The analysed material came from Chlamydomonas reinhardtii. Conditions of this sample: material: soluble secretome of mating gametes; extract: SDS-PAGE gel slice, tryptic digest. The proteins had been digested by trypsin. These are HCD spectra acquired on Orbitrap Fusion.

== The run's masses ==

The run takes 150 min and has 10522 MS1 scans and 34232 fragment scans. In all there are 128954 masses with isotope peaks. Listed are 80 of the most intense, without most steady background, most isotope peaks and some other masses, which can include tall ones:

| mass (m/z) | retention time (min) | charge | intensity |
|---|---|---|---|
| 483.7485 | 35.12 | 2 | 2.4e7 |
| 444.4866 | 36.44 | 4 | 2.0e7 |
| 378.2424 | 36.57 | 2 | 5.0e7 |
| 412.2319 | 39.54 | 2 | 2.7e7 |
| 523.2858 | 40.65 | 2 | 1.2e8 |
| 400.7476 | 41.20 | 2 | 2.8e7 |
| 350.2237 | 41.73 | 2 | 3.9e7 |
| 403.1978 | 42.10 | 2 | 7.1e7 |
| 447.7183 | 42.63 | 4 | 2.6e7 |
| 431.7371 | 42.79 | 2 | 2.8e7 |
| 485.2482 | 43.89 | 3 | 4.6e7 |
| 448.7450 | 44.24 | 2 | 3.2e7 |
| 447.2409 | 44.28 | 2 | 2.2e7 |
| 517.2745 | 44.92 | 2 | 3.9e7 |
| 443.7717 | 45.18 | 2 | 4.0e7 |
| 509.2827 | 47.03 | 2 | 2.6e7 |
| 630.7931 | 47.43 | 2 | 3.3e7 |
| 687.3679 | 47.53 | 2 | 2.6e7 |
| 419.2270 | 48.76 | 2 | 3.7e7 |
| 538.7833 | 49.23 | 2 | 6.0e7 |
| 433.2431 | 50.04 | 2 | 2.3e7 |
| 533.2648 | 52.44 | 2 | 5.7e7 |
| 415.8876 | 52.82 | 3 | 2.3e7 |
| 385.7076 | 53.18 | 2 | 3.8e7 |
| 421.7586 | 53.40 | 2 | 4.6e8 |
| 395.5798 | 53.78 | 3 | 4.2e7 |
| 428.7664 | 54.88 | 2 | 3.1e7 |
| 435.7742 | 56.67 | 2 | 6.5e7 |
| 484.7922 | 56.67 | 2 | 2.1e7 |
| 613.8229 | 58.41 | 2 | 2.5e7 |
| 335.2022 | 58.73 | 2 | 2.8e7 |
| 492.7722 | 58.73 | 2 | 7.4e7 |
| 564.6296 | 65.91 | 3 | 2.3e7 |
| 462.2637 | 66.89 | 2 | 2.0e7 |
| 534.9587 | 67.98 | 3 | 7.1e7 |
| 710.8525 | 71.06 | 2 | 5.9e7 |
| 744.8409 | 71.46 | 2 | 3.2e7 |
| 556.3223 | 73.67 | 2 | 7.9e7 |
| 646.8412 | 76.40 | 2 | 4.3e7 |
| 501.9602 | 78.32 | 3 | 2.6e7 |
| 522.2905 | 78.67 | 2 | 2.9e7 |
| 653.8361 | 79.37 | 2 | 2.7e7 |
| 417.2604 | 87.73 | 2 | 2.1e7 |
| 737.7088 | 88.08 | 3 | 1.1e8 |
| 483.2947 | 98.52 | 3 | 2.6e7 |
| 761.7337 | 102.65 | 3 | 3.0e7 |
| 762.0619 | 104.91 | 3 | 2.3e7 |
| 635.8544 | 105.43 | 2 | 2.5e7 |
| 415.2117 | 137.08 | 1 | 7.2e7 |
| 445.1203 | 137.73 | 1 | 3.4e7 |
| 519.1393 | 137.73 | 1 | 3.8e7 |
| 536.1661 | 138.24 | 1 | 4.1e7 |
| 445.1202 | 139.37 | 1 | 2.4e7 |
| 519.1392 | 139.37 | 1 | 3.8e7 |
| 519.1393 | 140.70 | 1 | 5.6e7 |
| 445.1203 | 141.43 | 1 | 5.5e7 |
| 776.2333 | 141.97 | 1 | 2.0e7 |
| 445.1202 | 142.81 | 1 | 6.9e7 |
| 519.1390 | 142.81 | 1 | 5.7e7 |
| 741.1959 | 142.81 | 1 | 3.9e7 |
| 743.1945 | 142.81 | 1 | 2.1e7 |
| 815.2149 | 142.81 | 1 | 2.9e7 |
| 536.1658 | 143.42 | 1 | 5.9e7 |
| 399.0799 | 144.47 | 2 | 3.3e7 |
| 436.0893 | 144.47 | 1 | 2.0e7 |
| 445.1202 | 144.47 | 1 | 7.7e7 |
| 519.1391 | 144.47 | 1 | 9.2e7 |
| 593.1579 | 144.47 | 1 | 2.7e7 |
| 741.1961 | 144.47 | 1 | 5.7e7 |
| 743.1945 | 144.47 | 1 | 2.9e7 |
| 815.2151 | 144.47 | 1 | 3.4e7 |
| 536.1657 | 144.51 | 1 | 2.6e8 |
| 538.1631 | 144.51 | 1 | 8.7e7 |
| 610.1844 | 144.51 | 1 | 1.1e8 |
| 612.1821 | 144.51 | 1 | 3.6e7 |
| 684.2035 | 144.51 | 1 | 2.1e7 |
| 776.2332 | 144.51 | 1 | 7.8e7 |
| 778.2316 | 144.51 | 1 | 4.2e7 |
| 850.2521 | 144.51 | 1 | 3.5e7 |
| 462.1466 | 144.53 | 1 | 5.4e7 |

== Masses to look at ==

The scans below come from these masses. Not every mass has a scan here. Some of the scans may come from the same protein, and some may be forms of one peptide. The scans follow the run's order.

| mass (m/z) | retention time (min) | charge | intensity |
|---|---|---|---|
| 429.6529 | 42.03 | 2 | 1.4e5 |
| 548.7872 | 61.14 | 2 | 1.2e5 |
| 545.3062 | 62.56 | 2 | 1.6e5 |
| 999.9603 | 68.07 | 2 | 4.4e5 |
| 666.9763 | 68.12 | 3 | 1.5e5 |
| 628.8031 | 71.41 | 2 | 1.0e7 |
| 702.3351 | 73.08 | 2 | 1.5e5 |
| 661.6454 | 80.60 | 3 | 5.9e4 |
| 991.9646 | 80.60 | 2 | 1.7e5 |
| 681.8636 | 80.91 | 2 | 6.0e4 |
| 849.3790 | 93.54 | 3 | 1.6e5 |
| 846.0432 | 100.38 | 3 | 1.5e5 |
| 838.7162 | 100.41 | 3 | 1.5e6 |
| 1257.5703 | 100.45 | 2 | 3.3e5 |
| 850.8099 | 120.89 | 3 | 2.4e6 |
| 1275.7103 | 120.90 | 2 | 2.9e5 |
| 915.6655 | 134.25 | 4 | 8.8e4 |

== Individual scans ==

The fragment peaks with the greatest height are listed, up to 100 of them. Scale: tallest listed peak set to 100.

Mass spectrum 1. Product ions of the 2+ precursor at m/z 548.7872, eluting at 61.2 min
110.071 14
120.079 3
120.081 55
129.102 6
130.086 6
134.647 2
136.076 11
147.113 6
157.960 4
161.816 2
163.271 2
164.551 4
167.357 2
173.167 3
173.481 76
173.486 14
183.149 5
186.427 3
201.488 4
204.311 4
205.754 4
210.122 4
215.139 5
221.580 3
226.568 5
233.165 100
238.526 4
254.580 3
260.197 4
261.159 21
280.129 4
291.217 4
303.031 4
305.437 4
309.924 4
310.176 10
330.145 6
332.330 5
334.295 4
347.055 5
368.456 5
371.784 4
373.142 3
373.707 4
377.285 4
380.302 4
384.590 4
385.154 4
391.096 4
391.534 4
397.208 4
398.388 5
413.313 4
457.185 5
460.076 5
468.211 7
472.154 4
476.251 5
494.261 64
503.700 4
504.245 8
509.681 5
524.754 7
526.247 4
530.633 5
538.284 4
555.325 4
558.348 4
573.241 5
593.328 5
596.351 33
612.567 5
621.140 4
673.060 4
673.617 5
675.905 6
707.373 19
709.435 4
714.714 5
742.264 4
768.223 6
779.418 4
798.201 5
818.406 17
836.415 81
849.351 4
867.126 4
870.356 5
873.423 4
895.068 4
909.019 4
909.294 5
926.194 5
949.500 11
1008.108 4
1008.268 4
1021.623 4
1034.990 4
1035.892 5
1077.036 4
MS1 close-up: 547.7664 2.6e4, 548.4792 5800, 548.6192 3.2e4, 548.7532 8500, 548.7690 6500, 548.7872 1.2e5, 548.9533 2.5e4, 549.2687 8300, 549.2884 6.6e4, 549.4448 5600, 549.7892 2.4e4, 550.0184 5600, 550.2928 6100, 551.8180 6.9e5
Fragment assignments: {"y_1+ +K": 147.113, "y_2+ +Y": 310.176, "y_3+ +S": 397.208, "y_4+ +P": 494.261, "y_5+ +V": 593.328, "y_6+ +N": 707.373, "y_7+ +E": 836.415, "y_8+ +I": 949.500, "b_2+ +FI": 261.159, "b_4+ +EN": 504.245, "y_1-H2O+": 129.102, "y_1-NH3+": 130.086, "y_4-H2O+": 476.251, "y_7-H2O+": 818.406, "a_2+": 233.165, "immonium F": 120.081, "immonium Y": 136.076}
Best hit: FIENVPSYK
Match confidence: confident, 99%
Next best: nothing close
Protein: Ferredoxin--NADP reductase, chloroplastic (PETH, P53991)

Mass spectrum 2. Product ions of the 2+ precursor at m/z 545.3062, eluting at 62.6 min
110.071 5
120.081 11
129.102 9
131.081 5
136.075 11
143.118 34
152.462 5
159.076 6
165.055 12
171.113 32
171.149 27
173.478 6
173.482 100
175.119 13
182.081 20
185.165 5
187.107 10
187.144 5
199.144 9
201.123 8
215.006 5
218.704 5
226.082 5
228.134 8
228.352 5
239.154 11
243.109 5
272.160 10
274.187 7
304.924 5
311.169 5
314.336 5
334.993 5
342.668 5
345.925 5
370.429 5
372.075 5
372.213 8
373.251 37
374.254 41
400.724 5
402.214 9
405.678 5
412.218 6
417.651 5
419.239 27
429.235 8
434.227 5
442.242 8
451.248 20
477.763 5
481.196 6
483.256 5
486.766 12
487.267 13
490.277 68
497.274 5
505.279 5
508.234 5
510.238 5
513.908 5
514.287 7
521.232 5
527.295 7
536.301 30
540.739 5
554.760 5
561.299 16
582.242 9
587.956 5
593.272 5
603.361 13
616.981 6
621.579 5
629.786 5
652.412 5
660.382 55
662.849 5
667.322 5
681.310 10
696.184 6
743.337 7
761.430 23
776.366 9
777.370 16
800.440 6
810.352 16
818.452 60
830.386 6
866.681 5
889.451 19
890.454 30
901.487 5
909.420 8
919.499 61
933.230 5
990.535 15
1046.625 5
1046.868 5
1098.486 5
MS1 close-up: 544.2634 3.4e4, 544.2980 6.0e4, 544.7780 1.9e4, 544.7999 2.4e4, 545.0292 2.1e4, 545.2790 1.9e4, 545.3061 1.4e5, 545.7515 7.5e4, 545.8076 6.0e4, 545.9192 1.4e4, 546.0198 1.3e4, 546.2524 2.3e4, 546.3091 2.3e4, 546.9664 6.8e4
Fragment assignments: {"y_1+ +R": 175.119, "y_3+ +PF": 419.239, "y_4+ +A": 490.277, "y_5+ +I": 603.361, "y_6+ +G": 660.382, "y_7+ +T": 761.430, "y_8+ +G": 818.452, "y_9+ +T": 919.499, "y_10+ +A": 990.535, "b_2+ +VA": 171.113, "b_3+ +T": 272.160, "y_3-NH3+": 402.214, "y_7-H2O++": 372.213, "y_8-H2O+": 800.440, "y_8-H2O++": 400.724, "y_9-H2O+": 901.487, "y_9-H2O++": 451.248, "y_10-H2O++": 486.766, "b_4-H2O+": 311.169, "b_5-H2O+": 412.218, "a_2+": 143.118, "p-H2O++": 536.301, "int(TG-CO)": 131.081, "int(TG)": 159.076, "immonium F": 120.081, "y_10-H2O++ 13C": 487.267}
Best hit: VATGTGIAPFR
Match confidence: confident, 99%
Next best: nothing close
Protein: Ferredoxin--NADP reductase, chloroplastic (PETH, P53991)

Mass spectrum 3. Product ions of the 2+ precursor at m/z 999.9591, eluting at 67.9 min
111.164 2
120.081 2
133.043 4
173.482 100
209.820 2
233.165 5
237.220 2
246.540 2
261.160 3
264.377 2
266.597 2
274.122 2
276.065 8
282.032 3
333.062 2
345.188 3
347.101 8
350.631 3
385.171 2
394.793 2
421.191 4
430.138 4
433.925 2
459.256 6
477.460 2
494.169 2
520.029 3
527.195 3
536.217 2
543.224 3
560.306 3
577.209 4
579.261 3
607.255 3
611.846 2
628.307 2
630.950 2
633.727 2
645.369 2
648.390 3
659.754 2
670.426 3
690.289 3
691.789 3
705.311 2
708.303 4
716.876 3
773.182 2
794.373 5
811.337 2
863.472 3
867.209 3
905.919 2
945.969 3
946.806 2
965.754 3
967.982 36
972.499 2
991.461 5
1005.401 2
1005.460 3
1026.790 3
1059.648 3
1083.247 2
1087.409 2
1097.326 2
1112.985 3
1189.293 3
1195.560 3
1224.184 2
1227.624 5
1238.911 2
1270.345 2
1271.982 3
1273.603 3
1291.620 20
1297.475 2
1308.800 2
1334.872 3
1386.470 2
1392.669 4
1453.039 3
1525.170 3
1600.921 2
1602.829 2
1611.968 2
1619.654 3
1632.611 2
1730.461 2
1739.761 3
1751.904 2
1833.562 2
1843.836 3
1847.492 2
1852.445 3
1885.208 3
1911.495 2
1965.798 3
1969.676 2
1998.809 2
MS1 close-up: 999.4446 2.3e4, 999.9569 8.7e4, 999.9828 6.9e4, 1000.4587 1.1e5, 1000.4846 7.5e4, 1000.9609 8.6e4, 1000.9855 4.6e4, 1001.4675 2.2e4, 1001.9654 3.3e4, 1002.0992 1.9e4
Fragment assignments: {"y_5+": 459.256, "y_6+ +T": 560.306, "y_8+ +SM(+15.99)": 794.373, "y_13+": 1291.620, "y_14+ +T": 1392.669, "b_2+ +FL": 261.160, "b_3+ +C(+57.02)": 421.191, "b_4+ +D": 536.217, "b_5+ +A": 607.255, "b_6+ +T": 708.303, "y_10-CH4SO+": 972.499, "y_13-CH4SO+": 1227.624, "y_13-H2O+": 1273.603, "b_6-H2O+": 690.289, "a_2+": 233.165, "a_5+": 579.261, "immonium F": 120.081, "immonium C(cam)": 133.043}
Best hit: FLC(+57.02)DATPGTEISM(+15.99)TGPTGK
Match confidence: fairly confident, 90%
Next best: nothing close
Protein: Ferredoxin--NADP reductase, chloroplastic (PETH, P53991)

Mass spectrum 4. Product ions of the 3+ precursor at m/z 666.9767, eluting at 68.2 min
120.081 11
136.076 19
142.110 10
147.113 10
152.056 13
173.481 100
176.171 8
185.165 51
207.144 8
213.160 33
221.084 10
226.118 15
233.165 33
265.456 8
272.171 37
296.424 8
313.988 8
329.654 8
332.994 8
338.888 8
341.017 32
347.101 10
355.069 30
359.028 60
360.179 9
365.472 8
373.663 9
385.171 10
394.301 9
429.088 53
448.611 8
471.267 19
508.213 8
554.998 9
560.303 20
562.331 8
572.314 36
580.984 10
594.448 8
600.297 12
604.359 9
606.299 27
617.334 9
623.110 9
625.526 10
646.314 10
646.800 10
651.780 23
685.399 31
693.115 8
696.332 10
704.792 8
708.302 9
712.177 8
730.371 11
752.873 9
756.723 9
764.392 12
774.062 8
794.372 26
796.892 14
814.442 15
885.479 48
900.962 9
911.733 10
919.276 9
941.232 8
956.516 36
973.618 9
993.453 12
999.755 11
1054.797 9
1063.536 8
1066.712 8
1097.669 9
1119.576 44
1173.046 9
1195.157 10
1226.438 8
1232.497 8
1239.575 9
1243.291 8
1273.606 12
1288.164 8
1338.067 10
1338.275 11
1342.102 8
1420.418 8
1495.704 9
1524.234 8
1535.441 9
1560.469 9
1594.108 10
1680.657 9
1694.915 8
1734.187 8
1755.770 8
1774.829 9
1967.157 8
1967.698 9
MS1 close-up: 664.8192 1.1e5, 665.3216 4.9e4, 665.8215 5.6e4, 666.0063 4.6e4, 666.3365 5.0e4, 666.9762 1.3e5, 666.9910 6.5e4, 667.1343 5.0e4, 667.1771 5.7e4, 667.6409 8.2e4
Fragment assignments: {"y_1+ +K": 147.113, "y_6+": 560.303, "y_8+ +SM(+15.99)": 794.372, "y_13++": 646.314, "b_6+": 708.302, "y_8-CH4SO+": 730.371, "y_13-H2O+": 1273.606, "a_2+": 233.165, "immonium F": 120.081}
Best hit: FLC(+57.02)DATPGTEISM(+15.99)TGPTGK
Match confidence: tentative, 45%
Next best: none of these - tentative, 55%
Protein: Ferredoxin--NADP reductase, chloroplastic (PETH, P53991), if the peptide is right

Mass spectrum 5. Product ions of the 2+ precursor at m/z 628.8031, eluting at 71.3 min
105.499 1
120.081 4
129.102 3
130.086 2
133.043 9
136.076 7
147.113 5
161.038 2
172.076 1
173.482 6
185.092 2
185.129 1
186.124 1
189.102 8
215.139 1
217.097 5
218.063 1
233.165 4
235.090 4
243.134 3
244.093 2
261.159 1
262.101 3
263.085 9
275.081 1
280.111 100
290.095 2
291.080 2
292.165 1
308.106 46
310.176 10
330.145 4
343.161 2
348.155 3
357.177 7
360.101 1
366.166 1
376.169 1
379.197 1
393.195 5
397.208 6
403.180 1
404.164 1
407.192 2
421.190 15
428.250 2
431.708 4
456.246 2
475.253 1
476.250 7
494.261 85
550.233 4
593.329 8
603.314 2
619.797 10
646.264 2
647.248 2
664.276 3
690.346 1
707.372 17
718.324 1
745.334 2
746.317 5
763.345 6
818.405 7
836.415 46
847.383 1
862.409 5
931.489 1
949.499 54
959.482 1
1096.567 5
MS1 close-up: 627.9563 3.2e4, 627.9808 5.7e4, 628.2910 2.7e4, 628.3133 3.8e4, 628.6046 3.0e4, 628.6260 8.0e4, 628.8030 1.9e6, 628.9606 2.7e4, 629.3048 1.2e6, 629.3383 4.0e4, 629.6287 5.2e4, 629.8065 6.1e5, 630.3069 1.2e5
Compared with scan 1, the neutral mass is about 160.03 Da heavier. Shared peaks include scan 1's y_1+, y_2+, y_3+, y_4+, y_5+, y_6+, y_7+ and y_8+. Moved by the same mass: scan 1's b_2+ to 421.190 (b_3+ here), b_4+ to 664.276 (b_5+ here).
Fragment assignments: {"y_1+ +K": 147.113, "y_2+ +Y": 310.176, "y_3+ +S": 397.208, "y_4+ +P": 494.261, "y_5+ +V": 593.329, "y_6+ +N": 707.372, "y_7+ +E": 836.415, "y_8+ +I": 949.499, "y_8++": 475.253, "y_9+ +F": 1096.567, "b_2+ +C(+57.02)F": 308.106, "b_3+ +I": 421.190, "b_4+ +E": 550.233, "b_5+ +N": 664.276, "b_6+ +V": 763.345, "y_1-H2O+": 129.102, "y_1-NH3+": 130.086, "y_2-H2O+": 292.165, "y_3-H2O+": 379.197, "y_4-H2O+": 476.250, "y_6-NH3+": 690.346, "y_7-H2O+": 818.405, "y_8-H2O+": 931.489, "b_2-H2O+": 290.095, "b_3-H2O+": 403.180, "b_5-H2O+": 646.264, "b_5-NH3+": 647.248, "b_6-H2O+": 745.334, "b_6-NH3+": 746.317, "a_1+": 133.043, "a_2+": 280.111, "a_3+": 393.195, "p-H2O++": 619.797, "int(PS)": 185.092, "int(IE-CO)": 215.139, "int(FI-CO)": 233.165, "int(IE)": 243.134, "int(EN)": 244.093, "int(FI)": 261.159, "int(PSY-H2O)": 330.145, "int(ENV)": 343.161, "int(PSY)": 348.155, "int(IEN)": 357.177, "int(IENV)": 456.246, "immonium F": 120.081, "immonium Y": 136.076}
Best hit: C(+57.02)FIENVPSYK
Match confidence: confident, 99%
Next best: nothing close
Protein: Ferredoxin--NADP reductase, chloroplastic (PETH, P53991)

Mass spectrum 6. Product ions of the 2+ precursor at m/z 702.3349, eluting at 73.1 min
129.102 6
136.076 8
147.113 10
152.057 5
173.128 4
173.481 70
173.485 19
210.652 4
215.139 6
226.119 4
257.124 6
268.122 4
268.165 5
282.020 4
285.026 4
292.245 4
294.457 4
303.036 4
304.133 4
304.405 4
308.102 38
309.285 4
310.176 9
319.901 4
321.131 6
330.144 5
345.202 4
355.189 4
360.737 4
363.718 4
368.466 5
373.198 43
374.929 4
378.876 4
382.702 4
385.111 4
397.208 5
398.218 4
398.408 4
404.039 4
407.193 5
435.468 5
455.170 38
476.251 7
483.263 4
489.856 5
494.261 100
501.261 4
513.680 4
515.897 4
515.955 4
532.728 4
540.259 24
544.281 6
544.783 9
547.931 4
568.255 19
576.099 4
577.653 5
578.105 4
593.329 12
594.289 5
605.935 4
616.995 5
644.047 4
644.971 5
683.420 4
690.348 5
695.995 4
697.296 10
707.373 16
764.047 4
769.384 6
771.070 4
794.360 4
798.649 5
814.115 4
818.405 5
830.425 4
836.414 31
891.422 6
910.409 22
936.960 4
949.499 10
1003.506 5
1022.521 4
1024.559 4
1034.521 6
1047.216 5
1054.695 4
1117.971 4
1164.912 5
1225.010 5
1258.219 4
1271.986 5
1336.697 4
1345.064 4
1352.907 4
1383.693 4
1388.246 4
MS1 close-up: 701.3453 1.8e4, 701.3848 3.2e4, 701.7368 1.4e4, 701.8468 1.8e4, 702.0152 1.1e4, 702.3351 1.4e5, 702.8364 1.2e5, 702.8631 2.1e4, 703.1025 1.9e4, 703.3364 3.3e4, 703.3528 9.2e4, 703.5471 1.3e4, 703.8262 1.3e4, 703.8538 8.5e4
Compared with scan 5, the neutral mass is about 147.06 Da heavier. The peaks in common include that scan's y_1+, y_2+, y_3+, y_4+, y_5+, y_6+, y_7+ and y_8+. Moved by the same mass: scan 5's b_2+ to 455.170 (b_3+ here), b_3+ to 568.255 (b_4+ here), b_4+ to 697.296 (b_5+ here), b_6+ to 910.409 (b_7+ here).
Fragment assignments: {"y_1+ +K": 147.113, "y_2+ +Y": 310.176, "y_3+ +S": 397.208, "y_4+ +P": 494.261, "y_5+ +V": 593.329, "y_6+ +N": 707.373, "y_7+ +E": 836.414, "y_8+ +I": 949.499, "b_2+ +RC(+47.98)": 308.102, "b_3+ +F": 455.170, "b_4+ +I": 568.255, "b_5+ +E": 697.296, "b_7+ +NV": 910.409, "y_1-H2O+": 129.102, "y_4-H2O+": 476.251, "y_6-NH3+": 690.348, "y_7-H2O+": 818.405, "a_4+": 540.259, "immonium Y": 136.076}
Best hit: RC(+47.98)FIENVPSYK
Match confidence: fairly confident, 85%
Next best: none of these - doubtful, 15%
Protein: Ferredoxin--NADP reductase, chloroplastic (PETH, P53991)

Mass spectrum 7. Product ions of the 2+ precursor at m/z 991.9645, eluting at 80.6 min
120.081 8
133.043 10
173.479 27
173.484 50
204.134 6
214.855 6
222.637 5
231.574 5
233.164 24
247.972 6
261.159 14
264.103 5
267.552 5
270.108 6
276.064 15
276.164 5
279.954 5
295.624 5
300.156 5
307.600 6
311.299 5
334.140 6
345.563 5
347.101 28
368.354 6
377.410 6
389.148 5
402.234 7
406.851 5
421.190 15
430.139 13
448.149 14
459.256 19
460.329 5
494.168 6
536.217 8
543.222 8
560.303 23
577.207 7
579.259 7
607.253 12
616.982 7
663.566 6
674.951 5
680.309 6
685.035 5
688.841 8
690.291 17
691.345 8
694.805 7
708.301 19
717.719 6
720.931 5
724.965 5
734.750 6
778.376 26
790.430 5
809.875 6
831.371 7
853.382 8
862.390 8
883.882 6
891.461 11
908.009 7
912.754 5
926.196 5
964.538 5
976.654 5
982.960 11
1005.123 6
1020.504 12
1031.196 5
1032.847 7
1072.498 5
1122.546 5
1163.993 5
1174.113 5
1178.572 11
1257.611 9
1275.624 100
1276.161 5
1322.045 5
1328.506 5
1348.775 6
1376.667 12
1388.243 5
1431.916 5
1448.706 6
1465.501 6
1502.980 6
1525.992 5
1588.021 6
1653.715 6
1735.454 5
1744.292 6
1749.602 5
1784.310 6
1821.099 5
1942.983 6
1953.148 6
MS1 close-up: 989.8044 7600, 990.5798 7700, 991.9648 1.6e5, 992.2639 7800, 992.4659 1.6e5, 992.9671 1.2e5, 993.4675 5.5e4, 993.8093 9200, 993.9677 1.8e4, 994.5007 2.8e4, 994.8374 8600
Against scan 3, this peptide measures about 15.99 Da lighter. Recurring here: scan 3's b_2+, b_3+, b_4+, b_5+, b_6+, y_5+ and y_6+. Moved by the same mass: that scan's y_8+ to 778.376, y_13+ to 1275.624, y_14+ to 1376.667.
Fragment assignments: {"y_2+ +GK": 204.134, "y_4+ +PT": 402.234, "y_5+ +G": 459.256, "y_6+ +T": 560.303, "y_7+ +M": 691.345, "y_8+ +S": 778.376, "y_9+ +I": 891.461, "y_10+ +E": 1020.504, "y_12+ +GT": 1178.572, "y_13+ +P": 1275.624, "y_14+ +T": 1376.667, "y_14++": 688.841, "b_2+ +FL": 261.159, "b_3+ +C(+57.02)": 421.190, "b_4+ +D": 536.217, "b_5+ +A": 607.253, "b_6+ +T": 708.301, "y_13-H2O+": 1257.611, "b_6-H2O+": 690.291, "a_2+": 233.164, "a_5+": 579.259, "a_6+": 680.309, "p-H2O++": 982.960, "int(C(+57.02)D)": 276.064, "int(C(+57.02)DA)": 347.101, "int(LC(+57.02)D)": 389.148, "int(C(+57.02)DAT)": 448.149, "immonium F": 120.081, "immonium C(cam)": 133.043}
Best hit: FLC(+57.02)DATPGTEISMTGPTGK
Match confidence: confident, 99%
Next best: nothing close
Protein: Ferredoxin--NADP reductase, chloroplastic (PETH, P53991)

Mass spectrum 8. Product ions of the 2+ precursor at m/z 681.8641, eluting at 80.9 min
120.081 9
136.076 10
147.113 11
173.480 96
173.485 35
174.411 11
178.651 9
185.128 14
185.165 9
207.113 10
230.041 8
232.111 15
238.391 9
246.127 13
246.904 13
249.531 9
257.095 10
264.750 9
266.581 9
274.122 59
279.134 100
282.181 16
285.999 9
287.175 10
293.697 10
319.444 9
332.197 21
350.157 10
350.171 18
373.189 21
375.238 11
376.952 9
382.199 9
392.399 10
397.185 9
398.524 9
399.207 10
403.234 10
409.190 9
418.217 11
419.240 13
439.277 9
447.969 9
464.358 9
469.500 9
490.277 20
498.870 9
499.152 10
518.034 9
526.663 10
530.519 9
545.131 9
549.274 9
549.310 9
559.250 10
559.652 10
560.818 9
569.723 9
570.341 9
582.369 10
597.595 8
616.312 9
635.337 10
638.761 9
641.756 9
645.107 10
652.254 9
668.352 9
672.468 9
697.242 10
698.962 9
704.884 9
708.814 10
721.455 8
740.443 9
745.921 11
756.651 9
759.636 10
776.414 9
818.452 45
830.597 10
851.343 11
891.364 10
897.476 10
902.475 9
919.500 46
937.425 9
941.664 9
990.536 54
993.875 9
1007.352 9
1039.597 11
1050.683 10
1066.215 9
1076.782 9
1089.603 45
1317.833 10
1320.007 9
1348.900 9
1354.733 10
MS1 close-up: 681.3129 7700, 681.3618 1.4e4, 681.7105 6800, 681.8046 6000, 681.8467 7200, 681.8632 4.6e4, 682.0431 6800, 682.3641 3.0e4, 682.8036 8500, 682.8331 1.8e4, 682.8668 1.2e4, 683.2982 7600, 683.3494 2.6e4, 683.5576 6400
Compared with scan 2, this peptide measures about 273.12 Da heavier. The peaks in common include that scan's y_3+, y_4+, y_8+, y_9+ and y_10+.
Fragment assignments: {"y_3+ +PFR": 419.240, "y_4+ +A": 490.277, "y_8+": 818.452, "y_9+ +T": 919.500, "y_10+ +A": 990.536, "y_11+ +V": 1089.603, "b_2+ +IC(+57.02)": 274.122, "b_3+ +V": 373.189, "y_9-NH3+": 902.475, "y_12-H2O++": 616.312, "a_2+": 246.127, "int(IAP)": 282.181, "immonium F": 120.081}
Best hit: IC(+57.02)VATGTGIAPFR
Match confidence: confident, 99%
Next best: nothing close
Protein: Ferredoxin--NADP reductase, chloroplastic (PETH, P53991)

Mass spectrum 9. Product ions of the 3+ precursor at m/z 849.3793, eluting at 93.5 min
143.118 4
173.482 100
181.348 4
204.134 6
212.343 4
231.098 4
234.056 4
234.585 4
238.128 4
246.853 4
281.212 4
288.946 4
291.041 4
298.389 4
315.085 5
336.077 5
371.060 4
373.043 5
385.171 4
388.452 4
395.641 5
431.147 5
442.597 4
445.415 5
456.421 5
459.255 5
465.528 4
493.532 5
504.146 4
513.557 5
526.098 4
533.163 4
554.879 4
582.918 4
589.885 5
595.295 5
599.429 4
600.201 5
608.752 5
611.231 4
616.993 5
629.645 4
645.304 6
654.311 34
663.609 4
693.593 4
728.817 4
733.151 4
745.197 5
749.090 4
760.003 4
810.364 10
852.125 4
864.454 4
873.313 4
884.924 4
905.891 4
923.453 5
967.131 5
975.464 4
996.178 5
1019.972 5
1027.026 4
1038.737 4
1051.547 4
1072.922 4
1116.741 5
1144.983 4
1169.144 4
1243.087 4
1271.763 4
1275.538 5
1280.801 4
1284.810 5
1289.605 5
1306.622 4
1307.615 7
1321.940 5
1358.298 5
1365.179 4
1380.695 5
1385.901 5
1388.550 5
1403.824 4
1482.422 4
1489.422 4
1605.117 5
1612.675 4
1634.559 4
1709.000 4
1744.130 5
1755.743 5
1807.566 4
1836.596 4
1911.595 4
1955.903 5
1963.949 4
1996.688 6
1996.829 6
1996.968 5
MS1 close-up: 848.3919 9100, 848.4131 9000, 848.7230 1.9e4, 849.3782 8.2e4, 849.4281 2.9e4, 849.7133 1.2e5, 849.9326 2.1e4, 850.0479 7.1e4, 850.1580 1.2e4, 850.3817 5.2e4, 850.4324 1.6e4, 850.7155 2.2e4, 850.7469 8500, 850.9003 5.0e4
Fragment assignments: {"y_2+ +GK": 204.134, "y_5+ +GPT": 459.255, "y_8+ +SM(+31.99)T": 810.364, "y_9+ +I": 923.453, "y_13+": 1307.615, "y_13++": 654.311, "y_13-H2O+": 1289.605, "y_13-H2O++": 645.304, "a_2+": 143.118}
Best hit: GLC(+57.02)SNFLC(+57.02)DATPGTEISM(+31.99)TGPTGK
Match confidence: tentative, 40%
Next best: none of these - tentative, 60%
Protein: Ferredoxin--NADP reductase, chloroplastic (PETH, P53991), if the peptide is right

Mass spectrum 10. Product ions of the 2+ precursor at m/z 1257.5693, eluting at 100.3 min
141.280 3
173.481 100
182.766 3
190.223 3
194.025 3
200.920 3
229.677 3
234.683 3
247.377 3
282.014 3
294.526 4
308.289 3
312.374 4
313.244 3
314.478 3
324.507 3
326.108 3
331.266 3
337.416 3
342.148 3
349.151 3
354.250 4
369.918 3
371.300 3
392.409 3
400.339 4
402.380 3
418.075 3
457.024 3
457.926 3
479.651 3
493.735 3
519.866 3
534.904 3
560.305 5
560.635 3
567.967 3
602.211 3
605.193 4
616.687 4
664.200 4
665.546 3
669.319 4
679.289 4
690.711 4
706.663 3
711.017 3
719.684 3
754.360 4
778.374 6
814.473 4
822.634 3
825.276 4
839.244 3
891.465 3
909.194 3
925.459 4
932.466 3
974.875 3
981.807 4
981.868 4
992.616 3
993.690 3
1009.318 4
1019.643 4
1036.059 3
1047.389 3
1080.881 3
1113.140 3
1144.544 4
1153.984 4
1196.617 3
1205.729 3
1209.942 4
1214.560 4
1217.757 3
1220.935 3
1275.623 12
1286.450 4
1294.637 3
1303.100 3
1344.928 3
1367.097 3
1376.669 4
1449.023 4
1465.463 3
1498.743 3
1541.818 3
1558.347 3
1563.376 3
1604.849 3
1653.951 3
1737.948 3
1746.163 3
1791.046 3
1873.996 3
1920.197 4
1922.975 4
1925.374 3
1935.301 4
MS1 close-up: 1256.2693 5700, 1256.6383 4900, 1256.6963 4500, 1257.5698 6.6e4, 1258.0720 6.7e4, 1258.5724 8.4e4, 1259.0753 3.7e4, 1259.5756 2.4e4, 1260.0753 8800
Relative to scan 7, the neutral mass is about 531.21 Da heavier. The peaks in common include that scan's y_6+, y_8+, y_9+, y_13+ and y_14+.
Fragment assignments: {"y_6+": 560.305, "y_8+ +SM": 778.374, "y_9+ +I": 891.465, "y_13+": 1275.623, "y_14+ +T": 1376.669, "b_6+": 679.289}
Best hit: GLC(+57.02)SNFLC(+57.02)DATPGTEISMTGPTGK
Match confidence: fairly confident, 90%
Next best: nothing close
Protein: Ferredoxin--NADP reductase, chloroplastic (PETH, P53991)

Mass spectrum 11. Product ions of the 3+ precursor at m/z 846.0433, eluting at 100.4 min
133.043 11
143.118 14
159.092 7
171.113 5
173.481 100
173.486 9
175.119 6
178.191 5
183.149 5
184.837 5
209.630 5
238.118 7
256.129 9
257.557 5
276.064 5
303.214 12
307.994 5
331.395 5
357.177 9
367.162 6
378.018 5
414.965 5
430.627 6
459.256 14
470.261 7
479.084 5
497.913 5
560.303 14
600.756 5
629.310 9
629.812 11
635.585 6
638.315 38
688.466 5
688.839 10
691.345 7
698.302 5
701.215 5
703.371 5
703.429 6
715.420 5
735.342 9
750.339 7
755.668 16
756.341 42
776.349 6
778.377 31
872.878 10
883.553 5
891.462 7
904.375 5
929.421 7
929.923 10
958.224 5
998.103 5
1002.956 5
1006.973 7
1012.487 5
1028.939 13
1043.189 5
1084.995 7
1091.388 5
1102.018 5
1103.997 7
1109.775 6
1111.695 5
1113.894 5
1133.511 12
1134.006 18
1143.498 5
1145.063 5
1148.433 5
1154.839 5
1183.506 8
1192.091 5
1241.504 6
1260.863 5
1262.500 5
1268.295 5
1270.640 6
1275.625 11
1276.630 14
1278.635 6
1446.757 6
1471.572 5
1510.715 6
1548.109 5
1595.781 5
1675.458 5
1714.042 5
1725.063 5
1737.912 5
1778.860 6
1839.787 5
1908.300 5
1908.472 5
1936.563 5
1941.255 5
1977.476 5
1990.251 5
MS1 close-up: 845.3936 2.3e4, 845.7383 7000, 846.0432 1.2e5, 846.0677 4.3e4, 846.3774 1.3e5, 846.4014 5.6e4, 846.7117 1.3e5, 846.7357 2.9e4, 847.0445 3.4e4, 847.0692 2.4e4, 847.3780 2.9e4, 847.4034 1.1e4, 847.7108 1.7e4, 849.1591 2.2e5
Fragment assignments: {"y_5+": 459.256, "y_6+ +T": 560.303, "y_7+ +M": 691.345, "y_8+ +S": 778.377, "y_9+ +I": 891.462, "y_13+": 1275.625, "y_13++": 638.315, "y_14++ +T": 688.839, "y_17++ +C(+57.02)D(+21.98)A": 872.878, "y_18++ +L": 929.421, "y_19++ +F": 1002.956, "y_22++ +C(+57.02)SN": 1183.506, "b_2+ +GL": 171.113, "y_13-H2O++": 629.310, "a_2+": 143.118, "int(TPG-H2O)": 238.118, "int(TPG)": 256.129, "int(TPGT)": 357.177, "immonium C(cam)": 133.043, "y_13-H2O++ 13C": 629.812, "y_18++ 13C": 929.923, "y_13+ 13C": 1276.630}
Best hit: GLC(+57.02)SNFLC(+57.02)DATPGTEISMTGPTGK + a sodium ion in place of a proton (+21.982 Da) (site open)
Match confidence: tentative, 40%
Next best: none of these - tentative, 60%
Protein: Ferredoxin--NADP reductase, chloroplastic (PETH, P53991), if the peptide is right

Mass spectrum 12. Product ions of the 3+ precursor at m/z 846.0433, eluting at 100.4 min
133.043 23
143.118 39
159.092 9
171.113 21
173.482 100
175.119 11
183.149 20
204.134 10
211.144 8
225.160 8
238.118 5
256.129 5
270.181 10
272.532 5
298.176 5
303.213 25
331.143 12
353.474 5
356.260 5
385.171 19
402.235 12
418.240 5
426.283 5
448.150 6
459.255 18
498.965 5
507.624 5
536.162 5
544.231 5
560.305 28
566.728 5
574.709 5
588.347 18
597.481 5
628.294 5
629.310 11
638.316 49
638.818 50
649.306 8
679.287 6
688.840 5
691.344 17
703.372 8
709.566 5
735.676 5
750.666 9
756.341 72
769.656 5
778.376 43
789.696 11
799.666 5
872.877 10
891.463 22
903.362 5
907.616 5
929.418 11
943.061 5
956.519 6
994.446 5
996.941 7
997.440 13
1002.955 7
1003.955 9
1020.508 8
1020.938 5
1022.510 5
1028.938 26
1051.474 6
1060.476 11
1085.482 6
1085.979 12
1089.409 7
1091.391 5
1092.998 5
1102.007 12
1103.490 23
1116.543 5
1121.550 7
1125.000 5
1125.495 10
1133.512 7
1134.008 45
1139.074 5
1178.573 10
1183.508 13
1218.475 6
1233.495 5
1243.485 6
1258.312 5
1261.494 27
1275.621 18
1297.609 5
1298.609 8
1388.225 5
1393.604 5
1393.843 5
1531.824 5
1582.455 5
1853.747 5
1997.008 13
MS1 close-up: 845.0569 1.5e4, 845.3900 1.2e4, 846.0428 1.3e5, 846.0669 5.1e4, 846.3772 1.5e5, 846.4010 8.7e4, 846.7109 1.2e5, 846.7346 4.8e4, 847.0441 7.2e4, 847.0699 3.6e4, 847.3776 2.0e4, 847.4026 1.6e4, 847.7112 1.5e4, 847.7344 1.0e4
Against scan 10, the neutral mass is about 21.98 Da heavier. Recurring here: scan 10's b_6+, y_6+, y_8+, y_9+ and y_13+.
Fragment assignments: {"y_2+ +GK": 204.134, "y_4+ +PT": 402.235, "y_5+ +G": 459.255, "y_6+ +T": 560.305, "y_7+ +M": 691.344, "y_8+ +S": 778.376, "y_9+ +I": 891.463, "y_10+ +E": 1020.508, "y_11+ +T": 1121.550, "y_12+ +G": 1178.573, "y_13+ +P": 1275.621, "y_13++": 638.316, "y_14++ +T": 688.840, "y_17++ +C(+57.02)D(+21.98)A": 872.877, "y_18++ +L": 929.418, "y_19++ +F": 1002.955, "y_21++ +SN": 1103.490, "y_22++ +C(+57.02)": 1183.508, "b_2+ +GL": 171.113, "b_3+ +C(+57.02)": 331.143, "b_6+ +SNF": 679.287, "b_9+ +LC(+57.02)D(+21.98)": 1089.409, "b_11+ +AT": 1261.494, "y_13-H2O++": 629.310, "y_19-NH3++": 994.446, "b_11-H2O+": 1243.485, "a_2+": 143.118, "a_11+": 1233.495, "int(TPG-H2O)": 238.118, "int(TPG)": 256.129, "int(PGTE)": 385.171, "immonium C(cam)": 133.043, "y_13++ 13C": 638.818}
Best hit: GLC(+57.02)SNFLC(+57.02)DATPGTEISMTGPTGK, carrying a sodium ion in place of a proton (+21.982 Da) at an undetermined site
Match confidence: fairly confident, 90%
Next best: nothing close
Protein: Ferredoxin--NADP reductase, chloroplastic (PETH, P53991)

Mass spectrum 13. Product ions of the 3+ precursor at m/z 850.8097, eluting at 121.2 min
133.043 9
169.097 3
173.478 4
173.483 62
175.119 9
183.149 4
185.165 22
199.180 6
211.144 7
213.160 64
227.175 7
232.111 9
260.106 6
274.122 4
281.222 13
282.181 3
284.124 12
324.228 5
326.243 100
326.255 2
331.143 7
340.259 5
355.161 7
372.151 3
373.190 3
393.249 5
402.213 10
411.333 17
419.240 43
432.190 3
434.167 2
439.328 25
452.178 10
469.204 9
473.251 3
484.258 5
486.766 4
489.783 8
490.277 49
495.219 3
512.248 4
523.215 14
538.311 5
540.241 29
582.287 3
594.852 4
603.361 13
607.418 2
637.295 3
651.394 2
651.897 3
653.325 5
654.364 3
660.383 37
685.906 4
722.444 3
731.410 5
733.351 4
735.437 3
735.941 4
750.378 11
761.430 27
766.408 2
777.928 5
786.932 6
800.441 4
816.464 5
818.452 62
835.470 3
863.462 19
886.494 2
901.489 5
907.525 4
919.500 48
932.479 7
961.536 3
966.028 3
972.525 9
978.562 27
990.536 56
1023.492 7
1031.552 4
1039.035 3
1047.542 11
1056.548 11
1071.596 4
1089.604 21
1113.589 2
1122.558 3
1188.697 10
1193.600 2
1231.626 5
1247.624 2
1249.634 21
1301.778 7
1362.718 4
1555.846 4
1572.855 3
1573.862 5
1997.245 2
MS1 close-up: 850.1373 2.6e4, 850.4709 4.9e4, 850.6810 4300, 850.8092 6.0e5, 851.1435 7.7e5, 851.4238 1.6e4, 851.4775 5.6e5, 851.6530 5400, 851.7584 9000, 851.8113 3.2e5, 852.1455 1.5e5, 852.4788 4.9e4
Relative to scan 8, the neutral mass is about 1187.69 Da heavier. Shared peaks include scan 8's y_3+, y_4+, y_8+, y_9+, y_10+ and y_11+.
Fragment assignments: {"y_1+ +R": 175.119, "y_3+ +PF": 419.240, "y_4+ +A": 490.277, "y_5+ +I": 603.361, "y_6+ +G": 660.383, "y_7+ +T": 761.430, "y_8+ +G": 818.452, "y_9+ +T": 919.500, "y_10+ +A": 990.536, "y_11+ +V": 1089.604, "y_12+ +C(+57.02)": 1249.634, "y_13+ +I": 1362.718, "y_15+ +PL": 1572.855, "y_15++": 786.932, "y_21++": 1056.548, "b_2+ +VL": 213.160, "b_3+ +L": 326.243, "b_4+ +L": 439.328, "b_6+ +PA": 607.418, "b_7+ +D": 722.444, "b_9+ +AN": 907.525, "b_10+ +A": 978.562, "b_12+ +PL": 1188.697, "b_13+ +I": 1301.778, "y_3-NH3+": 402.213, "y_4-NH3+": 473.251, "y_8-H2O+": 800.441, "y_9-H2O+": 901.489, "y_10-H2O+": 972.525, "y_10-H2O++": 486.766, "y_11-H2O+": 1071.596, "y_12-H2O+": 1231.626, "y_15-H2O++": 777.928, "y_21-H2O++": 1047.542, "b_10-NH3+": 961.536, "a_2+": 185.165, "a_4+": 411.333, "int(PA)": 169.097, "int(LP-CO)": 183.149, "int(LL-CO)": 199.180, "int(LP)": 211.144, "int(LL)": 227.175, "int(C(+57.02)V-CO)": 232.111, "int(C(+57.02)V)": 260.106, "int(IC(+57.02))": 274.122, "int(LPA)": 282.181, "int(PAD)": 284.124, "int(LLP)": 324.228, "int(C(+57.02)VA)": 331.143, "int(LLL)": 340.259, "int(PADA)": 355.161, "int(ADAN)": 372.151, "int(IC(+57.02)V)": 373.190, "int(C(+57.02)VAT)": 432.190, "int(PADAN)": 469.204, "int(PLIC(+57.02))": 484.258, "int(PADANA)": 540.241, "int(PLIC(+57.02)VA)": 654.364, "immonium C(cam)": 133.043, "y_15+ 13C": 1573.862}
Best hit: VLLLPADANAPLIC(+57.02)VATGTGIAPFR
Match confidence: confident, 99%
Next best: nothing close
Protein: Ferredoxin--NADP reductase, chloroplastic (PETH, P53991)

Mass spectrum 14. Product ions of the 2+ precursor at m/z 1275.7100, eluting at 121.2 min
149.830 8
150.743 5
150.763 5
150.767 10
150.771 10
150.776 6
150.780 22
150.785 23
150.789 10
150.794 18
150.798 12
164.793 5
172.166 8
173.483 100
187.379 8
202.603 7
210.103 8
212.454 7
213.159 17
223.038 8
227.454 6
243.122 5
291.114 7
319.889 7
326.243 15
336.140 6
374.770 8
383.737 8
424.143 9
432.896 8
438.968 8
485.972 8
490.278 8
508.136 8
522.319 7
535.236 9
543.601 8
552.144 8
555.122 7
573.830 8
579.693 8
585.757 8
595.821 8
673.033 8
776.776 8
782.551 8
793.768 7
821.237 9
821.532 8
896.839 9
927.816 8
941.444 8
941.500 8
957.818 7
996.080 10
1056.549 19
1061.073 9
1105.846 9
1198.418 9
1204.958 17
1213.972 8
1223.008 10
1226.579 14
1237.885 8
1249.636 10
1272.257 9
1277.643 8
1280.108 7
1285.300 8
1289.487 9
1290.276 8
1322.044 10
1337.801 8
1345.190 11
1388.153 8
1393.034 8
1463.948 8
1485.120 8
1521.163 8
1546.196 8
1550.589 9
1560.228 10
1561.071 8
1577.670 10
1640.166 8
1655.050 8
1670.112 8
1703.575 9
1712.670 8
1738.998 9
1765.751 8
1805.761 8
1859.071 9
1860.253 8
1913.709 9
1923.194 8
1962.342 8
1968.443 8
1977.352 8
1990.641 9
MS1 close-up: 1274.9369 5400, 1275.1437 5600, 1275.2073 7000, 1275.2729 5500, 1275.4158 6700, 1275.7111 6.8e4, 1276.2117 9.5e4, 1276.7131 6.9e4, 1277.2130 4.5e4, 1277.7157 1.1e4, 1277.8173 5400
Same neutral mass as scan 13, in a different charge state and at about the same time. The peaks in common include scan 13's b_2+, b_3+, y_4+, y_12+ and y_21++.
Fragment assignments: {"y_4+": 490.278, "y_12+": 1249.636, "y_21++": 1056.549, "b_2+ +VL": 213.159, "b_3+ +L": 326.243}
Best hit: VLLLPADANAPLIC(+57.02)VATGTGIAPFR
Match confidence: tentative, 60%
Next best: none of these - tentative, 40%
Protein: Ferredoxin--NADP reductase, chloroplastic (PETH, P53991), if the peptide is right

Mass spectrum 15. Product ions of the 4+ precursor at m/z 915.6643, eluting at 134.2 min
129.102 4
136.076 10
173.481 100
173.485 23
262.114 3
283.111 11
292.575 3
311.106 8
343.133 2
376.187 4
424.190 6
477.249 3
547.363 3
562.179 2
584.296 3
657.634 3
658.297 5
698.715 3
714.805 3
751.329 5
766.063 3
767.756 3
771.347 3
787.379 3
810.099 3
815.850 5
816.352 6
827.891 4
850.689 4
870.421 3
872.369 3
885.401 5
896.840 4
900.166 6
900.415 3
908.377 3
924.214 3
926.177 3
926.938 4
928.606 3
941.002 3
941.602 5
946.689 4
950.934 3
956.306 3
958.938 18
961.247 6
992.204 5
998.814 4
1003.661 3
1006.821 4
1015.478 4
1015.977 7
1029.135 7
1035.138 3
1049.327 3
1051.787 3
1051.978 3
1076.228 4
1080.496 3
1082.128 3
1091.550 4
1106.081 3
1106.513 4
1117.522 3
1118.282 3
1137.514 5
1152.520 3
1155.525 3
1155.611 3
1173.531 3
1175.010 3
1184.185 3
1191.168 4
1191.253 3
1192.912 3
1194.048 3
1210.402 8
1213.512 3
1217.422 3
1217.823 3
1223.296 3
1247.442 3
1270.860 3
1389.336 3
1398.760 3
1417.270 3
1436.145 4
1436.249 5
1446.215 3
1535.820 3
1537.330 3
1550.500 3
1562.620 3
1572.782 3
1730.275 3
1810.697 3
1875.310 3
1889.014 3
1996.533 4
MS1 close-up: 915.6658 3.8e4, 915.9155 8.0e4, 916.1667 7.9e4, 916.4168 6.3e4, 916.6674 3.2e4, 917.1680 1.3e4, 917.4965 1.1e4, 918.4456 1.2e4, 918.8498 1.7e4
Fragment assignments: {"y_4+": 477.249, "y_6+ +YF": 787.379, "y_12++": 714.805, "y_13++ +L": 771.347, "y_14++ +L": 827.891, "y_15++ +D": 885.401, "y_16++ +F": 958.938, "y_17++ +I": 1015.478, "y_19++ +DE": 1137.514, "b_2+ +M(+15.99)Y": 311.106, "b_3+ +I": 424.190, "b_9+": 1152.520, "b_10++ +Y": 658.297, "b_12++ +AD": 751.329, "b_13++ +E": 815.850, "y_1-H2O+": 129.102, "y_7-CH4SO+": 870.421, "y_16-CH4SO++": 926.938, "a_2+": 283.111, "int(IFD)": 376.187, "immonium Y": 136.076, "b_13++ 13C": 816.352, "y_17++ 13C": 1015.977}
Best hit: M(+15.99)YIQDKVEEYADEIFDLLDNGAHM(+15.99)YFC(+57.02)GLK
Match confidence: fairly confident, 90%
Next best: nothing close
Protein: Ferredoxin--NADP reductase, chloroplastic (PETH, P53991)

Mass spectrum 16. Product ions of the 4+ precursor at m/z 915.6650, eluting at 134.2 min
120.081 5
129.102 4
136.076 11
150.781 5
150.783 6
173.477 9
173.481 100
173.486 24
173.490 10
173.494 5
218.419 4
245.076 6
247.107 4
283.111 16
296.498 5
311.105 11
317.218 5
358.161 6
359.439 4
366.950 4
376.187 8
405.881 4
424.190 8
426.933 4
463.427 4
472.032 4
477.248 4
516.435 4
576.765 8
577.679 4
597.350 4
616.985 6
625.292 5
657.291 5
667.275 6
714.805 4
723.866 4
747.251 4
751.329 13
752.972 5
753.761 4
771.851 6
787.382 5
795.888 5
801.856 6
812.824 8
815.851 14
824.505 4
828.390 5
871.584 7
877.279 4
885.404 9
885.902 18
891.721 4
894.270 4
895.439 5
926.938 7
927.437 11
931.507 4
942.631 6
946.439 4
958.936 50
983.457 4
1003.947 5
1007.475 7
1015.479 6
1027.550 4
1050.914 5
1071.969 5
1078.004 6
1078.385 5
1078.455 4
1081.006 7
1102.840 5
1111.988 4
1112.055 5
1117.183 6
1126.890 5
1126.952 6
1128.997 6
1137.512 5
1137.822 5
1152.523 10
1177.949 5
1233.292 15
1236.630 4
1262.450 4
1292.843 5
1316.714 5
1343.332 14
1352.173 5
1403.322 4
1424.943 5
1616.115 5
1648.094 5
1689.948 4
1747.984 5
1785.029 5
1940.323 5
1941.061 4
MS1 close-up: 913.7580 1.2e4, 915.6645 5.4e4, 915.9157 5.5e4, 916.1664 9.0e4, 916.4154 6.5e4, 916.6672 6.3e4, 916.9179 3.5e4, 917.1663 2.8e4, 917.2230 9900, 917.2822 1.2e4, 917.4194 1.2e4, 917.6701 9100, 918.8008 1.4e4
The same precursor as scan 15 and at about the same time. Shared peaks include scan 15's b_13++, y_4+, y_6+, y_12++, y_15++, y_16++, y_17++ and y_19++.
Fragment assignments: {"y_3+ +GLK": 317.218, "y_4+ +C(+57.02)": 477.248, "y_6+ +YF": 787.382, "y_11++": 657.291, "y_12++ +D": 714.805, "y_15++ +DLL": 885.404, "y_16++ +F": 958.936, "y_17++ +I": 1015.479, "y_19++ +DE": 1137.512, "y_28+++": 1117.183, "b_2+ +M(+15.99)Y": 311.105, "b_3+ +I": 424.190, "b_5+ +QD": 667.275, "b_9+": 1152.523, "b_9++": 576.765, "b_12++ +YAD": 751.329, "b_13++ +E": 815.851, "y_1-H2O+": 129.102, "y_8-CH4SO+": 1007.475, "y_11-CH4SO++": 625.292, "y_16-CH4SO++": 926.938, "y_19-NH3++": 1128.997, "b_2-CH4SO+": 247.107, "a_2+": 283.111, "int(VEE)": 358.161, "int(IFD)": 376.187, "immonium F": 120.081, "immonium Y": 136.076, "y_15++ 13C": 885.902, "y_16-CH4SO++ 13C": 927.437}
Best hit: M(+15.99)YIQDKVEEYADEIFDLLDNGAHM(+15.99)YFC(+57.02)GLK
Match confidence: fairly confident, 90%
Next best: nothing close
Protein: Ferredoxin--NADP reductase, chloroplastic (PETH, P53991)

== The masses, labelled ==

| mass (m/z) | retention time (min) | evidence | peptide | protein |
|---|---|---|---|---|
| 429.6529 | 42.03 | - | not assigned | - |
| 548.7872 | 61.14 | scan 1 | FIENVPSYK | PETH |
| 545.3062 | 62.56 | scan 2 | VATGTGIAPFR | PETH |
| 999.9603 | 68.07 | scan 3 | FLC(+57.02)DATPGTEISM(+15.99)TGPTGK | PETH |
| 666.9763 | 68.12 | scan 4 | FLC(+57.02)DATPGTEISM(+15.99)TGPTGK (only a guess) | PETH, if the peptide is right |
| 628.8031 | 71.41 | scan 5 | C(+57.02)FIENVPSYK | PETH |
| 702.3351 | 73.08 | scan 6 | RC(+47.98)FIENVPSYK | PETH |
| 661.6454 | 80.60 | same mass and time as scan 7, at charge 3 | FLC(+57.02)DATPGTEISMTGPTGK | PETH |
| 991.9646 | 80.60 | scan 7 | FLC(+57.02)DATPGTEISMTGPTGK | PETH |
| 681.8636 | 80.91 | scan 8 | IC(+57.02)VATGTGIAPFR | PETH |
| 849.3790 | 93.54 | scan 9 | GLC(+57.02)SNFLC(+57.02)DATPGTEISM(+31.99)TGPTGK (only a guess) | PETH, if the peptide is right |
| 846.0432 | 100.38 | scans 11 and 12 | GLC(+57.02)SNFLC(+57.02)DATPGTEISMTGPTGK plus a sodium ion in place of a proton (+21.982 Da), site not determined | PETH |
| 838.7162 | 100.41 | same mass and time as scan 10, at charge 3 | GLC(+57.02)SNFLC(+57.02)DATPGTEISMTGPTGK | PETH |
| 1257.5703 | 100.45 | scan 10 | GLC(+57.02)SNFLC(+57.02)DATPGTEISMTGPTGK | PETH |
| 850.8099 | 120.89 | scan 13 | VLLLPADANAPLIC(+57.02)VATGTGIAPFR | PETH |
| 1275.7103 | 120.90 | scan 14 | VLLLPADANAPLIC(+57.02)VATGTGIAPFR (uncertain) | PETH, if the peptide is right |
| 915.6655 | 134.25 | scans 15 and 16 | M(+15.99)YIQDKVEEYADEIFDLLDNGAHM(+15.99)YFC(+57.02)GLK | PETH |

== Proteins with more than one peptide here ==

- Scans 1, 2, 3, 5, 6, 7, 8, 10, 12, 13, 15 and 16: 9 peptides of Ferredoxin--NADP reductase, chloroplastic (PETH, P53991). These scans cover residues 171-219, 224-234 and 286-315 of its 354 residues. Scans 4, 9, 11 and 14 may belong here too.